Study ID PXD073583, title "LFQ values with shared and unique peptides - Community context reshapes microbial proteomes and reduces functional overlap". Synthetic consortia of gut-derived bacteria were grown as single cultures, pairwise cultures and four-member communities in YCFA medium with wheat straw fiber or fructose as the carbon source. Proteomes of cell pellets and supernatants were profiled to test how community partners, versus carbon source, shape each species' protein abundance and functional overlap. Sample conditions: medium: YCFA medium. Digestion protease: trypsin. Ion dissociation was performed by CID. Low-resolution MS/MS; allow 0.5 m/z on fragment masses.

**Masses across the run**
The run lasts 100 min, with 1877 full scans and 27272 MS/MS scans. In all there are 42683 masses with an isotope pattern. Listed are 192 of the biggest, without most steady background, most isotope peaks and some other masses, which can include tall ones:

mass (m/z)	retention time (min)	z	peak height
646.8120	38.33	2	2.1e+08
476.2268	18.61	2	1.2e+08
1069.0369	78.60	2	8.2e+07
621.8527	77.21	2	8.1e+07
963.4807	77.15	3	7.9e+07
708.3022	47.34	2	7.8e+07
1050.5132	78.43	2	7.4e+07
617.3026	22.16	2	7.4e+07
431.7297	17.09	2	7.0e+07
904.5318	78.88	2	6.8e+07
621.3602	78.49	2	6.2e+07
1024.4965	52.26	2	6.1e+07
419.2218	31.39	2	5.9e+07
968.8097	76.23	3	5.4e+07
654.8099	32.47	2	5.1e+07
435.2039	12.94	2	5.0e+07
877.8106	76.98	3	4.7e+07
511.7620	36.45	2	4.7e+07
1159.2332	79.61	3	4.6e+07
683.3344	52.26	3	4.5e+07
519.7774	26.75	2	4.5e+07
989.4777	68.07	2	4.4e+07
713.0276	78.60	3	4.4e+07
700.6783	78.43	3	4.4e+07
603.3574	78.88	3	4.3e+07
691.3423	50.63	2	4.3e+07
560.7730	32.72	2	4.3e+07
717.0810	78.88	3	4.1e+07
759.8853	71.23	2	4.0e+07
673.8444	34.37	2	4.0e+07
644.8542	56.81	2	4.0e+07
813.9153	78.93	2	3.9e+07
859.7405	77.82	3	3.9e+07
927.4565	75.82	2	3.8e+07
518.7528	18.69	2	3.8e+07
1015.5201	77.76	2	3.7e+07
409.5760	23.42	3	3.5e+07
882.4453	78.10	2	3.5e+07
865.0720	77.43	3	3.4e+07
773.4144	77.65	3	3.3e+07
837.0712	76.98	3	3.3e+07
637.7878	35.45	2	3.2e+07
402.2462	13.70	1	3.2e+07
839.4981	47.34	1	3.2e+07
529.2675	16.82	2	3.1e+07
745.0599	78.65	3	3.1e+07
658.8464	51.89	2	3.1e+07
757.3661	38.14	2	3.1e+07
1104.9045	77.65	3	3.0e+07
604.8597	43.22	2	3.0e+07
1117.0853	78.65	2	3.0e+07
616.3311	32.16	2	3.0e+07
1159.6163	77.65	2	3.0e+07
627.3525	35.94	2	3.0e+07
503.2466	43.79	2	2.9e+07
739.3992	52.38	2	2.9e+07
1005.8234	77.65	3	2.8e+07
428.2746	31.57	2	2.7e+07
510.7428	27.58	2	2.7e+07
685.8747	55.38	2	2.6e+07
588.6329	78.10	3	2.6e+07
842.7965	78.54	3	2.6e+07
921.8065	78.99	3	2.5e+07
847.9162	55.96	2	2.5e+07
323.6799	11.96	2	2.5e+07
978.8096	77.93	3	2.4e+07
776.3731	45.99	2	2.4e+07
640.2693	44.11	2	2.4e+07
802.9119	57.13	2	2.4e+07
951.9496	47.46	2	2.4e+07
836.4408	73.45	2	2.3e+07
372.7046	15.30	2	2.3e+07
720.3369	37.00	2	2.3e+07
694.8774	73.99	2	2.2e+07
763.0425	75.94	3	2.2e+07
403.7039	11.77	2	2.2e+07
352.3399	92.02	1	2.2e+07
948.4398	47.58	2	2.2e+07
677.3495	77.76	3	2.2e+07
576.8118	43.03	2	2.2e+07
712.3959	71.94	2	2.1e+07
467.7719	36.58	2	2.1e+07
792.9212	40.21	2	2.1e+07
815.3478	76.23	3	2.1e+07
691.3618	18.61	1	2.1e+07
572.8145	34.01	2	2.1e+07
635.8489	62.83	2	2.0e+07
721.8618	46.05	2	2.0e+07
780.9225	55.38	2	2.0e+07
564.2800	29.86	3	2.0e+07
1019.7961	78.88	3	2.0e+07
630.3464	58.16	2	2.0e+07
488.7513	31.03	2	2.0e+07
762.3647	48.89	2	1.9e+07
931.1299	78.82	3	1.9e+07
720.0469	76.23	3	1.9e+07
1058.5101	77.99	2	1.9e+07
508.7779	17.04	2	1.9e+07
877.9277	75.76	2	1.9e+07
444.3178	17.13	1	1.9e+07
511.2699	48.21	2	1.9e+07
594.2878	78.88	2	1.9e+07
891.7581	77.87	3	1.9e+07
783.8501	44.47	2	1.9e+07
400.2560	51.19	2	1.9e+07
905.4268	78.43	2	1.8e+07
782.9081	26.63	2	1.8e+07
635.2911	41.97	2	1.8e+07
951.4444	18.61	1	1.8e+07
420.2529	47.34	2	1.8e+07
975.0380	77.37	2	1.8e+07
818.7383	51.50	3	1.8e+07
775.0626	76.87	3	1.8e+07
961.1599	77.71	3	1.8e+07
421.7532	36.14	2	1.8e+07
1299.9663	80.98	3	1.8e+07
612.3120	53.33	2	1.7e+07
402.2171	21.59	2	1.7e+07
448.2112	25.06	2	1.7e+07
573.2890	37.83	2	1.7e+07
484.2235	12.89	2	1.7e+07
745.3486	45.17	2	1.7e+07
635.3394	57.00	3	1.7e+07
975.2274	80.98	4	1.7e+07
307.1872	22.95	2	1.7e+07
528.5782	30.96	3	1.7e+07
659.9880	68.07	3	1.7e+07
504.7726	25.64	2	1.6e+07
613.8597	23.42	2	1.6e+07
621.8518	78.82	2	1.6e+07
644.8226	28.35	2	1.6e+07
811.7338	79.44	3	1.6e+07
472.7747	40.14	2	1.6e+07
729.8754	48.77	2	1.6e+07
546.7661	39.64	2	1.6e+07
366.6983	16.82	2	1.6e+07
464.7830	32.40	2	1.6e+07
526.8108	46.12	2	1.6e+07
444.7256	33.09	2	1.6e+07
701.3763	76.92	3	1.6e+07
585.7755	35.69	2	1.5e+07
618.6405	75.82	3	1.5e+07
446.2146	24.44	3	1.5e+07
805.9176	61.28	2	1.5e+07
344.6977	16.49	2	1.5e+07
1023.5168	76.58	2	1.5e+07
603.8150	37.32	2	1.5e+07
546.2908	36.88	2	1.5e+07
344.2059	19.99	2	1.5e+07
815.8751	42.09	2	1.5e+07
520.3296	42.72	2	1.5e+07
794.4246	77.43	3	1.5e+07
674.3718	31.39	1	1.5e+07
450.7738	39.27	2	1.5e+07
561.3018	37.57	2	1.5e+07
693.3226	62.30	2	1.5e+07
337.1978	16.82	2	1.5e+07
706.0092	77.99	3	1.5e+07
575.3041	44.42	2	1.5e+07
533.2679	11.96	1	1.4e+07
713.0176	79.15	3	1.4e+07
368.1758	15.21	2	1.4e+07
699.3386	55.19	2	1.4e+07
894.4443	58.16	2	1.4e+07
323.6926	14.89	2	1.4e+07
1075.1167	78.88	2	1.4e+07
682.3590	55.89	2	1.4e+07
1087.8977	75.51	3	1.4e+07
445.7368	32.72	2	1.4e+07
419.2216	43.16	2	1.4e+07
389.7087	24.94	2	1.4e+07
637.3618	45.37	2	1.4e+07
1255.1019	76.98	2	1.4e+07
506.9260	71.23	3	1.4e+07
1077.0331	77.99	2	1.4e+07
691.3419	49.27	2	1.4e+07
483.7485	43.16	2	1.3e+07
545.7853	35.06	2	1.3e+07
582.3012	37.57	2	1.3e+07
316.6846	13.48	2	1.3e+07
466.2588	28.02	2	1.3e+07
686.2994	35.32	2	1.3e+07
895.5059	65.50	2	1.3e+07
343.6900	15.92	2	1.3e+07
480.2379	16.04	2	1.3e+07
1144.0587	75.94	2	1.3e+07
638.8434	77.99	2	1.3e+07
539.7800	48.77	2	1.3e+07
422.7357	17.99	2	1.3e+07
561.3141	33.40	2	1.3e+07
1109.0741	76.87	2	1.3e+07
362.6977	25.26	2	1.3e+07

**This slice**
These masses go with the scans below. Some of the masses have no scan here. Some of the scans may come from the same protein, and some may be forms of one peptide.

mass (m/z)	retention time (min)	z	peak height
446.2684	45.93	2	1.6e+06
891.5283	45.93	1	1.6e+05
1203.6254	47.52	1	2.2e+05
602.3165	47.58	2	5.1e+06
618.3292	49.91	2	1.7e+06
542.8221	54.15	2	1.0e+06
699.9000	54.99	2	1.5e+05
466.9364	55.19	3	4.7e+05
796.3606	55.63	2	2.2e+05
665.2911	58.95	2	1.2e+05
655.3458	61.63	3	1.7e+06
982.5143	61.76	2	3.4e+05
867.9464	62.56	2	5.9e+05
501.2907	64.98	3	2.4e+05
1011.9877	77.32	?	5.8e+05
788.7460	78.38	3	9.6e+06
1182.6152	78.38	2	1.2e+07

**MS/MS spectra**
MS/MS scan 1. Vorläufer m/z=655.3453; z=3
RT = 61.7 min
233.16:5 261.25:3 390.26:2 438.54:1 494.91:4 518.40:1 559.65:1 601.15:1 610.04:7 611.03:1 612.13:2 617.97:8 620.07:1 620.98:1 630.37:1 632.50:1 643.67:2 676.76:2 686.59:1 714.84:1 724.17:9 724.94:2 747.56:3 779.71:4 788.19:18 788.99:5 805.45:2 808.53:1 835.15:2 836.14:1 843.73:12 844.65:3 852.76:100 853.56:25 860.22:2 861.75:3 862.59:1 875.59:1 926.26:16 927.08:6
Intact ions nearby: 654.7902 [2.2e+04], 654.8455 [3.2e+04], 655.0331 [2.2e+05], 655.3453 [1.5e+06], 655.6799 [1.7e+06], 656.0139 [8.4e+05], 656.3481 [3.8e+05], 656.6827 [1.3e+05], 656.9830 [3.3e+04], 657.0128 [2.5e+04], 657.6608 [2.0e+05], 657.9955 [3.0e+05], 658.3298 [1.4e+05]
Assigned peaks:
mz,ion
747.56,y7
494.91,y9^2 +IK
724.17,y13^2
788.19,y14^2 +Q
852.76,y15^2 +E
926.26,y16^2 +F
617.97,y16^3
261.25,b2 +LF
843.73,y15-H2O^2
233.16,a2
Proposed peptides:
#1 LFEQEVTEIKDGTVEVK [99%]

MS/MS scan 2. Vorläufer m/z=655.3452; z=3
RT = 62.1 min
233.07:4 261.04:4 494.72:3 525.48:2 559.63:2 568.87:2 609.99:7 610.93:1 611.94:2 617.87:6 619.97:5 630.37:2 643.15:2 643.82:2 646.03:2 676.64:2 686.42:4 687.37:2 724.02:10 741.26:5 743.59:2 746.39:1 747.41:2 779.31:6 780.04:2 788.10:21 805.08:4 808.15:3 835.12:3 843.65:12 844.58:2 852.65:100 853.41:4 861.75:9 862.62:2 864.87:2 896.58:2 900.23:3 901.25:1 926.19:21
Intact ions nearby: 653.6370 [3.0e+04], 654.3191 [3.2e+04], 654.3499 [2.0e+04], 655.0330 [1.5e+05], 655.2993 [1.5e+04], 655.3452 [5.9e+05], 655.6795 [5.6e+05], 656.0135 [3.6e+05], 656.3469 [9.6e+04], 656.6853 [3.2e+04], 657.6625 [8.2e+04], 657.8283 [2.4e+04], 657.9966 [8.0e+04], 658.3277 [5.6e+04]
The same precursor as scan 1 and at about the same time. The peaks in common include scan 1's b2, y9^2, y13^2, y14^2, y15^2 and y16^2.
Assigned peaks:
mz,ion
494.72,y9^2
724.02,y13^2
788.10,y14^2 +Q
852.65,y15^2 +E
926.19,y16^2 +F
261.04,b2 +LF
843.65,y15-H2O^2
630.37,b5-NH3
686.42,b12-H2O^2
233.07,a2
Proposed peptides:
#1 LFEQEVTEIKDGTVEVK [99%]

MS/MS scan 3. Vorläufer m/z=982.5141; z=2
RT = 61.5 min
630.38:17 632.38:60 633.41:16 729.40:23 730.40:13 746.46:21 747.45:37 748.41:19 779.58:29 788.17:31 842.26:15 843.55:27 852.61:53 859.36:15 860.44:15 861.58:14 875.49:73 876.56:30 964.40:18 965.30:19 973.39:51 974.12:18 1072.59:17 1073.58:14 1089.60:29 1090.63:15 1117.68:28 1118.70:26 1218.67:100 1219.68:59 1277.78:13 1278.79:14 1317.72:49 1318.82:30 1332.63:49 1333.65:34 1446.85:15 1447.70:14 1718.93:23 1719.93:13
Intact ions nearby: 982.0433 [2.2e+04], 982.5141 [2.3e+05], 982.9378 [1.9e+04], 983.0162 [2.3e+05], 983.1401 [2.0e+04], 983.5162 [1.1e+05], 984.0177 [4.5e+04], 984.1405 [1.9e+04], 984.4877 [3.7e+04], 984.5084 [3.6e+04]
The same neutral mass as scan 1, at another charge and at about the same time. Recurring here: scan 1's y7, y14^2 and y15^2.
Assigned peaks:
mz,ion
632.38,y6
747.45,y7 +D
875.49,y8 +K
1117.68,y10 +EI
1218.67,y11 +T
1317.72,y12 +V
1446.85,y13 +E
788.17,y14^2 +Q
852.61,y15^2 +E
746.46,b6
1089.60,b9 +TEI
1332.63,b11 +KD
1718.93,b15
843.55,y15-H2O^2
630.38,b5-NH3
1072.59,b9-NH3
729.40,b6-NH3 or y7-H2O
973.39,prec-H2O^2
633.41,y6 isotope
748.41,y7 isotope
876.56,y8 isotope
1090.63,b9 isotope
1219.68,y11 isotope
1318.82,y12 isotope
1333.65,b11 isotope
1447.70,y13 isotope
1719.93,b15 isotope
Proposed peptides:
#1 LFEQEVTEIKDGTVEVK [99%]

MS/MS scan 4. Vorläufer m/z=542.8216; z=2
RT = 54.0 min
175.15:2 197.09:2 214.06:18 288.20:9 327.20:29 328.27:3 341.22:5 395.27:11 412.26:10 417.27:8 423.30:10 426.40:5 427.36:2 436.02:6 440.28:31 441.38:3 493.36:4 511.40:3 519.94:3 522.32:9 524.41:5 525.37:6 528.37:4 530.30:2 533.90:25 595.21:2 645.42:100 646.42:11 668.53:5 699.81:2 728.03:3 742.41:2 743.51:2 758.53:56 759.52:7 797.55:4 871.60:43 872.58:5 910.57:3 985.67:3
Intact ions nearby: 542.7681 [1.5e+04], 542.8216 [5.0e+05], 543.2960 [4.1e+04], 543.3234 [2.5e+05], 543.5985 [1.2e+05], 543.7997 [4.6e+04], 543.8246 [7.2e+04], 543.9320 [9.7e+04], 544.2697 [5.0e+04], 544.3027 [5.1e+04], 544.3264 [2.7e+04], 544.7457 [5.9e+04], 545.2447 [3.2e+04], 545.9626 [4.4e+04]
Assigned peaks:
mz,ion
175.15,y1 +R
288.20,y2 +L
417.27,y3 +E
645.42,y5 +VE
758.53,y6 +I
871.60,y7 +L
985.67,y8 +N
493.36,y8^2
214.06,b2 +VN
327.20,b3 +L
440.28,b4 +I
668.53,b6 +VE
797.55,b7 +E
910.57,b8 +L
528.37,y4-H2O
197.09,b2-NH3
423.30,b4-NH3
522.32,b5-NH3
412.26,a4
511.40,a5
533.90,prec-H2O^2
441.38,b4 isotope
646.42,y5 isotope
759.52,y6 isotope
872.58,y7 isotope
Proposed peptides:
#1 VNLIVEELR [99%]

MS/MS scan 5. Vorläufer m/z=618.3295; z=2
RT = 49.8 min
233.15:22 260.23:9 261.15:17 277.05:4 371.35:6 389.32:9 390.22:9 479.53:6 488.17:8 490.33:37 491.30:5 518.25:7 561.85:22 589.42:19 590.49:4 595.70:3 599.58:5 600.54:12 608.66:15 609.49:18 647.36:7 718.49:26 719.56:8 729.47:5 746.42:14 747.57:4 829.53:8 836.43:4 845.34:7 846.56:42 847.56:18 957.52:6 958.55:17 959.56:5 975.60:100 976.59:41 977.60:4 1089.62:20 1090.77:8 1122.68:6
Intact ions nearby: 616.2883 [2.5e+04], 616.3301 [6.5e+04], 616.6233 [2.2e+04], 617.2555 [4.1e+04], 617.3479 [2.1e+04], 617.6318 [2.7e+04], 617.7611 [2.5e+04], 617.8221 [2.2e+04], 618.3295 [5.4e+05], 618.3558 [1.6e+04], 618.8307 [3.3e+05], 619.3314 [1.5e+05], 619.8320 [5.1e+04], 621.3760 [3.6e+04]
Against scan 3, this peptide measures about 728.37 Da lighter. Shared peaks include that scan's b6 and b9. Moved by the same mass: that scan's y10 to 389.32 (y3 here), y11 to 490.33 (y4 here), y12 to 589.42 (y5 here), y13 to 718.49 (y6 here).
Assigned peaks:
mz,ion
260.23,y2 +IK
389.32,y3 +E
490.33,y4 +T
589.42,y5 +V
718.49,y6 +E
846.56,y7 +Q
975.60,y8 +E
1122.68,y9 +F
561.85,y9^2
261.15,b2 +LF
390.22,b3 +E
518.25,b4 +Q
647.36,b5 +E
746.42,b6 +V
1089.62,b9 +TEI
371.35,y3-H2O
957.52,y8-H2O
729.47,b6-NH3
233.15,a2
958.55,b8-H2O or y8-NH3
609.49,prec-H2O^2
491.30,y4 isotope
590.49,y5 isotope
719.56,y6 isotope
747.57,b6 isotope
1090.77,b9 isotope
Proposed peptides:
#1 LFEQEVTEIK [99%]

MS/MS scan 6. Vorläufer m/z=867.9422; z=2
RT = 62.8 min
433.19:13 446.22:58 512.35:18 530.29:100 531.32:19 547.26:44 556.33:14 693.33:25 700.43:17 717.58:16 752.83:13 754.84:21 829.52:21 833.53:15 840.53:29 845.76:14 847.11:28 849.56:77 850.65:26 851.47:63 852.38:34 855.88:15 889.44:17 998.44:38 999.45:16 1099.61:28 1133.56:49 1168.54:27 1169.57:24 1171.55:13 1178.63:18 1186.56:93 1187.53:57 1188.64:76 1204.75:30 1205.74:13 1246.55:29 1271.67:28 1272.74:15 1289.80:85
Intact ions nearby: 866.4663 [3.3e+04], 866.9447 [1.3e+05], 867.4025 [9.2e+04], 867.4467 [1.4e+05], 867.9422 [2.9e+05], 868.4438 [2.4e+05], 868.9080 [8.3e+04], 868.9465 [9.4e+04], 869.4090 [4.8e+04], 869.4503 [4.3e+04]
Assigned peaks:
mz,ion
446.22,y4
547.26,y5 +T
889.44,y8 +DNI
1133.56,y10 +DE
1246.55,y11 +L
754.84,y13^2 +YV
1188.64,b10
1289.80,b11 +T
530.29,y5-NH3
700.43,b6-NH3
1171.55,b10-NH3
1271.67,b11-H2O
531.32,y5-NH3 isotope
1272.74,b11-H2O isotope
Proposed peptides:
#1 LIYVLDEDNITPDSK [99%]

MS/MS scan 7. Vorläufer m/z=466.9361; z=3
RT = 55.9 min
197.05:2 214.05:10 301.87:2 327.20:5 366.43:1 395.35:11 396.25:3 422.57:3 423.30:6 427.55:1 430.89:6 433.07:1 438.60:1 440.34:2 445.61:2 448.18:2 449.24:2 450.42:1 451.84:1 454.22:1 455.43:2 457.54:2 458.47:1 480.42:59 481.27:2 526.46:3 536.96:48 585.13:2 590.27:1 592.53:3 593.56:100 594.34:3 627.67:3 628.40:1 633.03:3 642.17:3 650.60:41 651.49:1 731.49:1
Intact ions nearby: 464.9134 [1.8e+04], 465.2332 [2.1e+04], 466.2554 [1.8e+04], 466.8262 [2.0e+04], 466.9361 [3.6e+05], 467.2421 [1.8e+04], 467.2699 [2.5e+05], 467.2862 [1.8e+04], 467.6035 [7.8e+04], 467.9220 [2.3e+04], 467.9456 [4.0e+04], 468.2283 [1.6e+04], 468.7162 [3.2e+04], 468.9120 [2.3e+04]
Compared with scan 4, the neutral mass is about 314.16 Da heavier. The peaks in common include scan 4's b2, b3 and b4. Moved by the same mass, divided by the ion's charge: that scan's y8^2 to 650.60 (y11^2 here).
Assigned peaks:
mz,ion
430.89,y7^2
480.42,y8^2 +V
536.96,y9^2 +I
593.56,y10^2 +L
650.60,y11^2 +N
214.05,b2 +VN
327.20,b3 +L
440.34,b4 +I
197.05,b2-NH3
423.30,b4-NH3
Proposed peptides:
#1 VNLIVEELRGEK [99%]

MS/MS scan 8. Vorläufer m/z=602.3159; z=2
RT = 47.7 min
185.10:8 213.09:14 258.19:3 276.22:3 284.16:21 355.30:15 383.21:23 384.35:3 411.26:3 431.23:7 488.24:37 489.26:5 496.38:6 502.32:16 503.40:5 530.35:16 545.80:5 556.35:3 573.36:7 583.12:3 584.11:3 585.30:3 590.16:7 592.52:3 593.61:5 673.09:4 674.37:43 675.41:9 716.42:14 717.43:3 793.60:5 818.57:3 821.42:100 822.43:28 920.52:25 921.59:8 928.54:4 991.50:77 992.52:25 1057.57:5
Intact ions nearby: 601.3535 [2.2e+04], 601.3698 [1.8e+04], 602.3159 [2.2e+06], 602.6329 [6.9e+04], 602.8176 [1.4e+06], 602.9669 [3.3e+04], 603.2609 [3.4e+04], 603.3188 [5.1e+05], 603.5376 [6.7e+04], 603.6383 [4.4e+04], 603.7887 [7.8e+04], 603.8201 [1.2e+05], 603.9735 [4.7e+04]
Assigned peaks:
mz,ion
276.22,y2 +EK
488.24,y4 +PD
674.37,y6 +AD
821.42,y7 +F
411.26,y7^2
920.52,y8 +V
991.50,y9 +A
496.38,y9^2
545.80,y10^2 +V
213.09,b2 +IV
284.16,b3 +A
383.21,b4 +V
530.35,b5 +F
716.42,b7 +AD
928.54,b9 +PD
1057.57,b10 +E
258.19,y2-H2O
585.30,y5-H2O
185.10,a2
355.30,a4
502.32,a5
573.36,a6
384.35,b4 isotope
489.26,y4 isotope
675.41,y6 isotope
717.43,b7 isotope
822.43,y7 isotope
921.59,y8 isotope
992.52,y9 isotope
Proposed peptides:
#1 IVAVFADPDEK [99%]

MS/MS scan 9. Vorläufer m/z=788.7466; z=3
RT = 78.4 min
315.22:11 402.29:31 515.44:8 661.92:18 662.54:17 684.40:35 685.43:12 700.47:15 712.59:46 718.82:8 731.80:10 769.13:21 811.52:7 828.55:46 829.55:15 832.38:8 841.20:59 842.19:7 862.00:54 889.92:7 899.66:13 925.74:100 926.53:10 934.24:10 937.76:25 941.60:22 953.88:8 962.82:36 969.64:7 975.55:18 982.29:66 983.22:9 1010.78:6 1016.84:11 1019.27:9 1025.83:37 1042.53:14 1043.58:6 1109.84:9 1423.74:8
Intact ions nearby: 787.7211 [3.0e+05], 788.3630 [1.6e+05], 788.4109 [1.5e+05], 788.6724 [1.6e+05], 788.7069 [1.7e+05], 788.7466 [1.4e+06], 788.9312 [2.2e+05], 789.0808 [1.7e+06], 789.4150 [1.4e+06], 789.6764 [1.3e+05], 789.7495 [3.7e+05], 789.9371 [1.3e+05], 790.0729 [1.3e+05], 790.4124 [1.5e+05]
Assigned peaks:
mz,ion
315.22,y3 +PAK
402.29,y4 +S
515.44,y5 +L
700.47,y7 +NA
828.55,y8 +Q
941.60,y9 +I
661.92,y13^2
718.82,y14^2 +N
841.20,y16^2 +DE
934.24,y17^2 +W
962.82,y18^2 +G
1019.27,y19^2 +I
684.40,b6
1042.53,b9 +DEN
1423.74,b13
712.59,b13^2
769.13,b14^2 +I
889.92,b16^2 +QN
925.74,b17^2 +A
982.29,b18^2 +L
1025.83,b19^2 +S
1109.84,b21^2 +PA
811.52,y8-NH3
1010.78,y19-NH3^2
1016.84,b19-H2O^2
685.43,b6 isotope
829.55,y8 isotope
1043.58,b9 isotope
Proposed peptides:
#1 IDVIGWDENPGNLIQNALSPAK [99%]

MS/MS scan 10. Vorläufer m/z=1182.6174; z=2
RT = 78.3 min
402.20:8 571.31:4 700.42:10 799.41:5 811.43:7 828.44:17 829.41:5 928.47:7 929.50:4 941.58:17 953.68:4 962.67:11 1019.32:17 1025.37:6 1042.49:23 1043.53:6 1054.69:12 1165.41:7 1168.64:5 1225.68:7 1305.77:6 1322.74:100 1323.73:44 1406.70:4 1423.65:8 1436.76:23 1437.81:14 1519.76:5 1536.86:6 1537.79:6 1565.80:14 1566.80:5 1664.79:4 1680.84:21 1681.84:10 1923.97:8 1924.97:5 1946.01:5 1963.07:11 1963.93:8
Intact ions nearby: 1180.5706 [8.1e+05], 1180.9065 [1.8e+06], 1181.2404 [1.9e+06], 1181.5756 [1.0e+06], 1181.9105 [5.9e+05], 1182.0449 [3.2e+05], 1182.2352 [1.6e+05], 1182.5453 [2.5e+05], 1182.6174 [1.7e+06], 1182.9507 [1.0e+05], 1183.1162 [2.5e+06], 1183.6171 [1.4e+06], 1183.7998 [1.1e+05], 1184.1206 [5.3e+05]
The same neutral mass as scan 9, at another charge and at about the same time. The peaks in common include that scan's b9, b13, y4, y7, y8, y9, y18^2 and y19^2.
Assigned peaks:
mz,ion
402.20,y4
700.42,y7 +NAL
828.44,y8 +Q
941.58,y9 +I
1054.69,y10 +L
1168.64,y11 +N
1225.68,y12 +G
1322.74,y13 +P
1436.76,y14 +N
1565.80,y15 +E
1680.84,y16 +D
1923.97,y18 +GW
962.67,y18^2
1019.32,y19^2 +I
799.41,b7
928.47,b8 +E
1042.49,b9 +N
1423.65,b13
1536.86,b14 +I
1664.79,b15 +Q
1963.07,b18 +NAL
811.43,y8-NH3
1305.77,y13-NH3
953.68,y18-H2O^2
1025.37,b9-NH3
1406.70,b13-NH3
1519.76,b14-NH3
1946.01,b18-NH3
829.41,y8 isotope
929.50,b8 isotope
1043.53,b9 isotope
1323.73,y13 isotope
1437.81,y14 isotope
1537.79,b14 isotope
1566.80,y15 isotope
1681.84,y16 isotope
1924.97,y18 isotope
1963.93,b18 isotope
Proposed peptides:
#1 IDVIGWDENPGNLIQNALSPAK [99%]

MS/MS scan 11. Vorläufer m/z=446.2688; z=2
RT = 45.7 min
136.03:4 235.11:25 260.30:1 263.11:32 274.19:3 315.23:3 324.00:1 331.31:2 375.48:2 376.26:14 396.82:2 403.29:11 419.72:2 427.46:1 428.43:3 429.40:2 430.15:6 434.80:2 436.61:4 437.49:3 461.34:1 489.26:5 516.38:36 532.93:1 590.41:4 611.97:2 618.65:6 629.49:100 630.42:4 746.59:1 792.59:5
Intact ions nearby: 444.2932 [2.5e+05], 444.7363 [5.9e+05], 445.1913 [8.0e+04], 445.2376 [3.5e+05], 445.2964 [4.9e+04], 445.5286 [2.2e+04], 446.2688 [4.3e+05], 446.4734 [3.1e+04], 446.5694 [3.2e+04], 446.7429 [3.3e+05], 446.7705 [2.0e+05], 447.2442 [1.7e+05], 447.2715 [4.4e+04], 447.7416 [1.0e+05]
Assigned peaks:
mz,ion
274.19,y2 +VR
403.29,y3 +E
516.38,y4 +L
629.49,y5 +I
315.23,y5^2
792.59,y6 +Y
396.82,y6^2
263.11,b2 +VY
376.26,b3 +I
489.26,b4 +L
618.65,b5 +E
235.11,a2
590.41,a5
136.03,immonium Y
630.42,y5 isotope
Proposed peptides:
#1 VYILEVR [98%]

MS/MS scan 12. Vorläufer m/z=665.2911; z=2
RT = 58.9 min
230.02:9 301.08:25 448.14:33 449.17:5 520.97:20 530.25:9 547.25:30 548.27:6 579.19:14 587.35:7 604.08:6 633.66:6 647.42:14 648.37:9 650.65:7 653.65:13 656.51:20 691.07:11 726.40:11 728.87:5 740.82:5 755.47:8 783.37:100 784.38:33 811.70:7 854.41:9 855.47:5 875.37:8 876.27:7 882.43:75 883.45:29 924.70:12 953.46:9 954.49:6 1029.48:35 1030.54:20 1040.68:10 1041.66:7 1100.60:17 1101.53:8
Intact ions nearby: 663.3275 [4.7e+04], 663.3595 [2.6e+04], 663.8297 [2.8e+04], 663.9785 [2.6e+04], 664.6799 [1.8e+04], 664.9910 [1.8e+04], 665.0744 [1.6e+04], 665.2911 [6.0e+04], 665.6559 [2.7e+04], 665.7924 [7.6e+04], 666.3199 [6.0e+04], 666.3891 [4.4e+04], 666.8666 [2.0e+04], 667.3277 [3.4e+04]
Assigned peaks:
mz,ion
579.19,y5
726.40,y6 +F
783.37,y7 +G
882.43,y8 +V
1029.48,y9 +F
1100.60,y10 +A
230.02,b2 +ND
301.08,b3 +A
547.25,b5 +FV
530.25,b5-NH3
587.35,b6-NH3
854.41,a8
448.14,b4 or y4
656.51,prec-H2O^2
548.27,b5 isotope
784.38,y7 isotope
883.45,y8 isotope
1030.54,y9 isotope
1101.53,y10 isotope
Proposed peptides:
#1 NDAFVGFMGEDK [99%]

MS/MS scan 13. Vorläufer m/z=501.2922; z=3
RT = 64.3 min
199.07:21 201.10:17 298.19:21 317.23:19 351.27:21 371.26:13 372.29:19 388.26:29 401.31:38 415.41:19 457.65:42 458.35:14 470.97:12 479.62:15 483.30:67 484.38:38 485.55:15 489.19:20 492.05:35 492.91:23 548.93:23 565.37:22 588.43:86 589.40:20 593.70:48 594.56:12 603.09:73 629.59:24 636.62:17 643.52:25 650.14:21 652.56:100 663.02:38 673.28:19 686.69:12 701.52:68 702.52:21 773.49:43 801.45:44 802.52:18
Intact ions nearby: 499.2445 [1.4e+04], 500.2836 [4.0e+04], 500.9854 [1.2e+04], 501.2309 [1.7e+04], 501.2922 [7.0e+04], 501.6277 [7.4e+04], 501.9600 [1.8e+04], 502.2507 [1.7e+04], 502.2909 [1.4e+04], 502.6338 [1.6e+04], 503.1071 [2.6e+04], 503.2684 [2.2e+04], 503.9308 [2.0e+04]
Assigned peaks:
mz,ion
317.23,y3 +IGK
388.26,y4 +A
588.43,y6 +SL
701.52,y7 +L
351.27,y7^2
415.41,y8^2 +Q
603.09,y11^2 +PDY
652.56,y12^2 +V
199.07,b2 +VV
298.19,b3 +V
673.28,b6 +PDY
801.45,b7 +Q
401.31,b7^2
457.65,b8^2 +L
593.70,b11^2 +SLA
650.14,b12^2 +I
371.26,y4-NH3
483.30,y5-H2O
643.52,y12-H2O^2
548.93,b10-H2O^2
589.40,y6 isotope
702.52,y7 isotope
802.52,b7 isotope
Proposed peptides:
#1 VVVPDYQLSLAIGK [99%]

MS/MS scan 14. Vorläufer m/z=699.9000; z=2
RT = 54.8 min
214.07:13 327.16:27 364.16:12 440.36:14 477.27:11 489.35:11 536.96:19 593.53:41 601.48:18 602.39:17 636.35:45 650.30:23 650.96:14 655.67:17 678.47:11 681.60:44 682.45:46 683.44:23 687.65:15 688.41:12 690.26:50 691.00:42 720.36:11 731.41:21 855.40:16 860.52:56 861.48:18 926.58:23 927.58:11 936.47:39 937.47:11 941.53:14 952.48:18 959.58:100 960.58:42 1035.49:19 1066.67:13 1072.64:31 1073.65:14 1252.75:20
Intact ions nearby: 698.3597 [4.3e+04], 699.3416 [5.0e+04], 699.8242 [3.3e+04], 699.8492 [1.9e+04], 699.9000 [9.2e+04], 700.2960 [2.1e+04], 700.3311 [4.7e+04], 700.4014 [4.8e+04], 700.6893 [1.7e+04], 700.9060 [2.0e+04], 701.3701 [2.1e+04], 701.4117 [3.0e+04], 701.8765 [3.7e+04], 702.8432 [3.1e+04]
Same neutral mass as scan 7, at another charge. Shared peaks include scan 7's b2, b3, b4, y9^2 and y10^2.
Assigned peaks:
mz,ion
489.35,y4
602.39,y5 +L
731.41,y6 +E
860.52,y7 +E
959.58,y8 +V
1072.64,y9 +I
536.96,y9^2
593.53,y10^2 +L
214.07,b2 +VN
327.16,b3 +L
440.36,b4 +I
1066.67,b9
1252.75,b11 +GE
941.53,y8-H2O
650.30,y11^2 or b6-H2O
691.00,prec-H2O^2
861.48,y7 isotope
960.58,y8 isotope
1073.65,y9 isotope
Proposed peptides:
#1 VNLIVEELRGEK [99%]

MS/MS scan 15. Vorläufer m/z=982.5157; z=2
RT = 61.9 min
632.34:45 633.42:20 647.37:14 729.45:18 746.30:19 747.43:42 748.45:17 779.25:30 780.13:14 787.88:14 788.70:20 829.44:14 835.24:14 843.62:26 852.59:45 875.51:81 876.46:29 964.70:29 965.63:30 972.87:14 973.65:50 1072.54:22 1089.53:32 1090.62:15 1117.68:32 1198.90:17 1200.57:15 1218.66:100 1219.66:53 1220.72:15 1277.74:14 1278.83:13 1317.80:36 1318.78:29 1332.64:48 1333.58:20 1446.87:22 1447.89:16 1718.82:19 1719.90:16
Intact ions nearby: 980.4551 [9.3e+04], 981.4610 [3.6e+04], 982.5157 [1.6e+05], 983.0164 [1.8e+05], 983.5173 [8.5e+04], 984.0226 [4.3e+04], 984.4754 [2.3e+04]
The same neutral mass as scan 1, in a different charge state and at about the same time. Shared peaks include scan 1's y7, y14^2 and y15^2.
Assigned peaks:
mz,ion
632.34,y6
747.43,y7 +D
875.51,y8 +K
1117.68,y10 +EI
1218.66,y11 +T
1317.80,y12 +V
1446.87,y13 +E
787.88,y14^2 +Q
852.59,y15^2 +E
647.37,b5
746.30,b6 +V
1089.53,b9 +TEI
1332.64,b11 +KD
1718.82,b15
843.62,y15-H2O^2
829.44,b7-H2O
1072.54,b9-NH3
729.45,y7-H2O or b6-NH3
1200.57,b10-NH3 or y11-H2O
973.65,prec-H2O^2
633.42,y6 isotope
748.45,y7 isotope
876.46,y8 isotope
1090.62,b9 isotope
1219.66,y11 isotope
1318.78,y12 isotope
1333.58,b11 isotope
1447.89,y13 isotope
1719.90,b15 isotope
Proposed peptides:
#1 LFEQEVTEIKDGTVEVK [99%]

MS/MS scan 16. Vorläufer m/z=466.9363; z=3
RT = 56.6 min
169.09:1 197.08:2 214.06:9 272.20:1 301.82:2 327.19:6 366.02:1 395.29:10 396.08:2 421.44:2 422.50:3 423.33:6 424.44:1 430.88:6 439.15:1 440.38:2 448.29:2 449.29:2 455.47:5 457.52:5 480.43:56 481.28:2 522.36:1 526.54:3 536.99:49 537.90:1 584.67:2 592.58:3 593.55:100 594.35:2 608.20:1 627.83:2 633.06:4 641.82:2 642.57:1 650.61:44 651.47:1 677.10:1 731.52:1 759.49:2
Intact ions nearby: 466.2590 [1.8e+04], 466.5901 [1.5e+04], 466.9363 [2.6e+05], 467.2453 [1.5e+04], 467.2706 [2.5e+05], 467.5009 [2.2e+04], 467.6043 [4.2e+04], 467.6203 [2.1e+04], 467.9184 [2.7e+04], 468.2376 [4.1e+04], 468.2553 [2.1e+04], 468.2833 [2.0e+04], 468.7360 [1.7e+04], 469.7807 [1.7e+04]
The same precursor as scan 7. Shared peaks include that scan's b2, b3, b4, y7^2, y8^2, y9^2, y10^2 and y11^2.
Assigned peaks:
mz,ion
301.82,y5^2
430.88,y7^2 +EE
480.43,y8^2 +V
536.99,y9^2 +I
593.55,y10^2 +L
650.61,y11^2 +N
214.06,b2 +VN
327.19,b3 +L
440.38,b4 +I
197.08,b2-NH3
423.33,b4-NH3
424.44,b4-NH3 isotope
Proposed peptides:
#1 VNLIVEELRGEK [99%]

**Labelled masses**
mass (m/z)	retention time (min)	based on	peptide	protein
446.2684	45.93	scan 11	VYILEVR	nusA
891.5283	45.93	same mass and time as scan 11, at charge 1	VYILEVR	nusA
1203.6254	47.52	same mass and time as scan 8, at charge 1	IVAVFADPDEK	nusA
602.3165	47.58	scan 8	IVAVFADPDEK	nusA
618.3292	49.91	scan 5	LFEQEVTEIK	nusA
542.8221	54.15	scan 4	VNLIVEELR	nusA
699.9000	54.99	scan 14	VNLIVEELRGEK	nusA
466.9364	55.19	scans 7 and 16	VNLIVEELRGEK	nusA
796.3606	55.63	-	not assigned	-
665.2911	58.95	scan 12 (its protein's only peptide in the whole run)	NDAFVGFMGEDK	Ech hydrogenase subunit A (A0A1M5YMR2) (rests on one peptide)
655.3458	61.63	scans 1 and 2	LFEQEVTEIKDGTVEVK	nusA
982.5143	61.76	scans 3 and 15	LFEQEVTEIKDGTVEVK	nusA
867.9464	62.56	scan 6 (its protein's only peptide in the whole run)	LIYVLDEDNITPDSK	Ribonucleoside-triphosphate reductase class III catalytic subunit (A0A1M6BNK1) (rests on one peptide)
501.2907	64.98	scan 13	VVVPDYQLSLAIGK	nusA
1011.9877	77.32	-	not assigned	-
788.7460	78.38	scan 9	IDVIGWDENPGNLIQNALSPAK	nusA
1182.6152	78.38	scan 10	IDVIGWDENPGNLIQNALSPAK	nusA

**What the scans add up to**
- Scans 1, 2, 3, 4, 5, 7, 8, 9, 10, 11, 13, 14, 15 and 16: 8 peptides of Transcription termination/antitermination protein NusA (nusA, A0A1M6CCX3, Butyrivibrio fibrisolvens). These scans cover residues 183-189, 210-226, 261-305 and 309-322 of its 397 residues.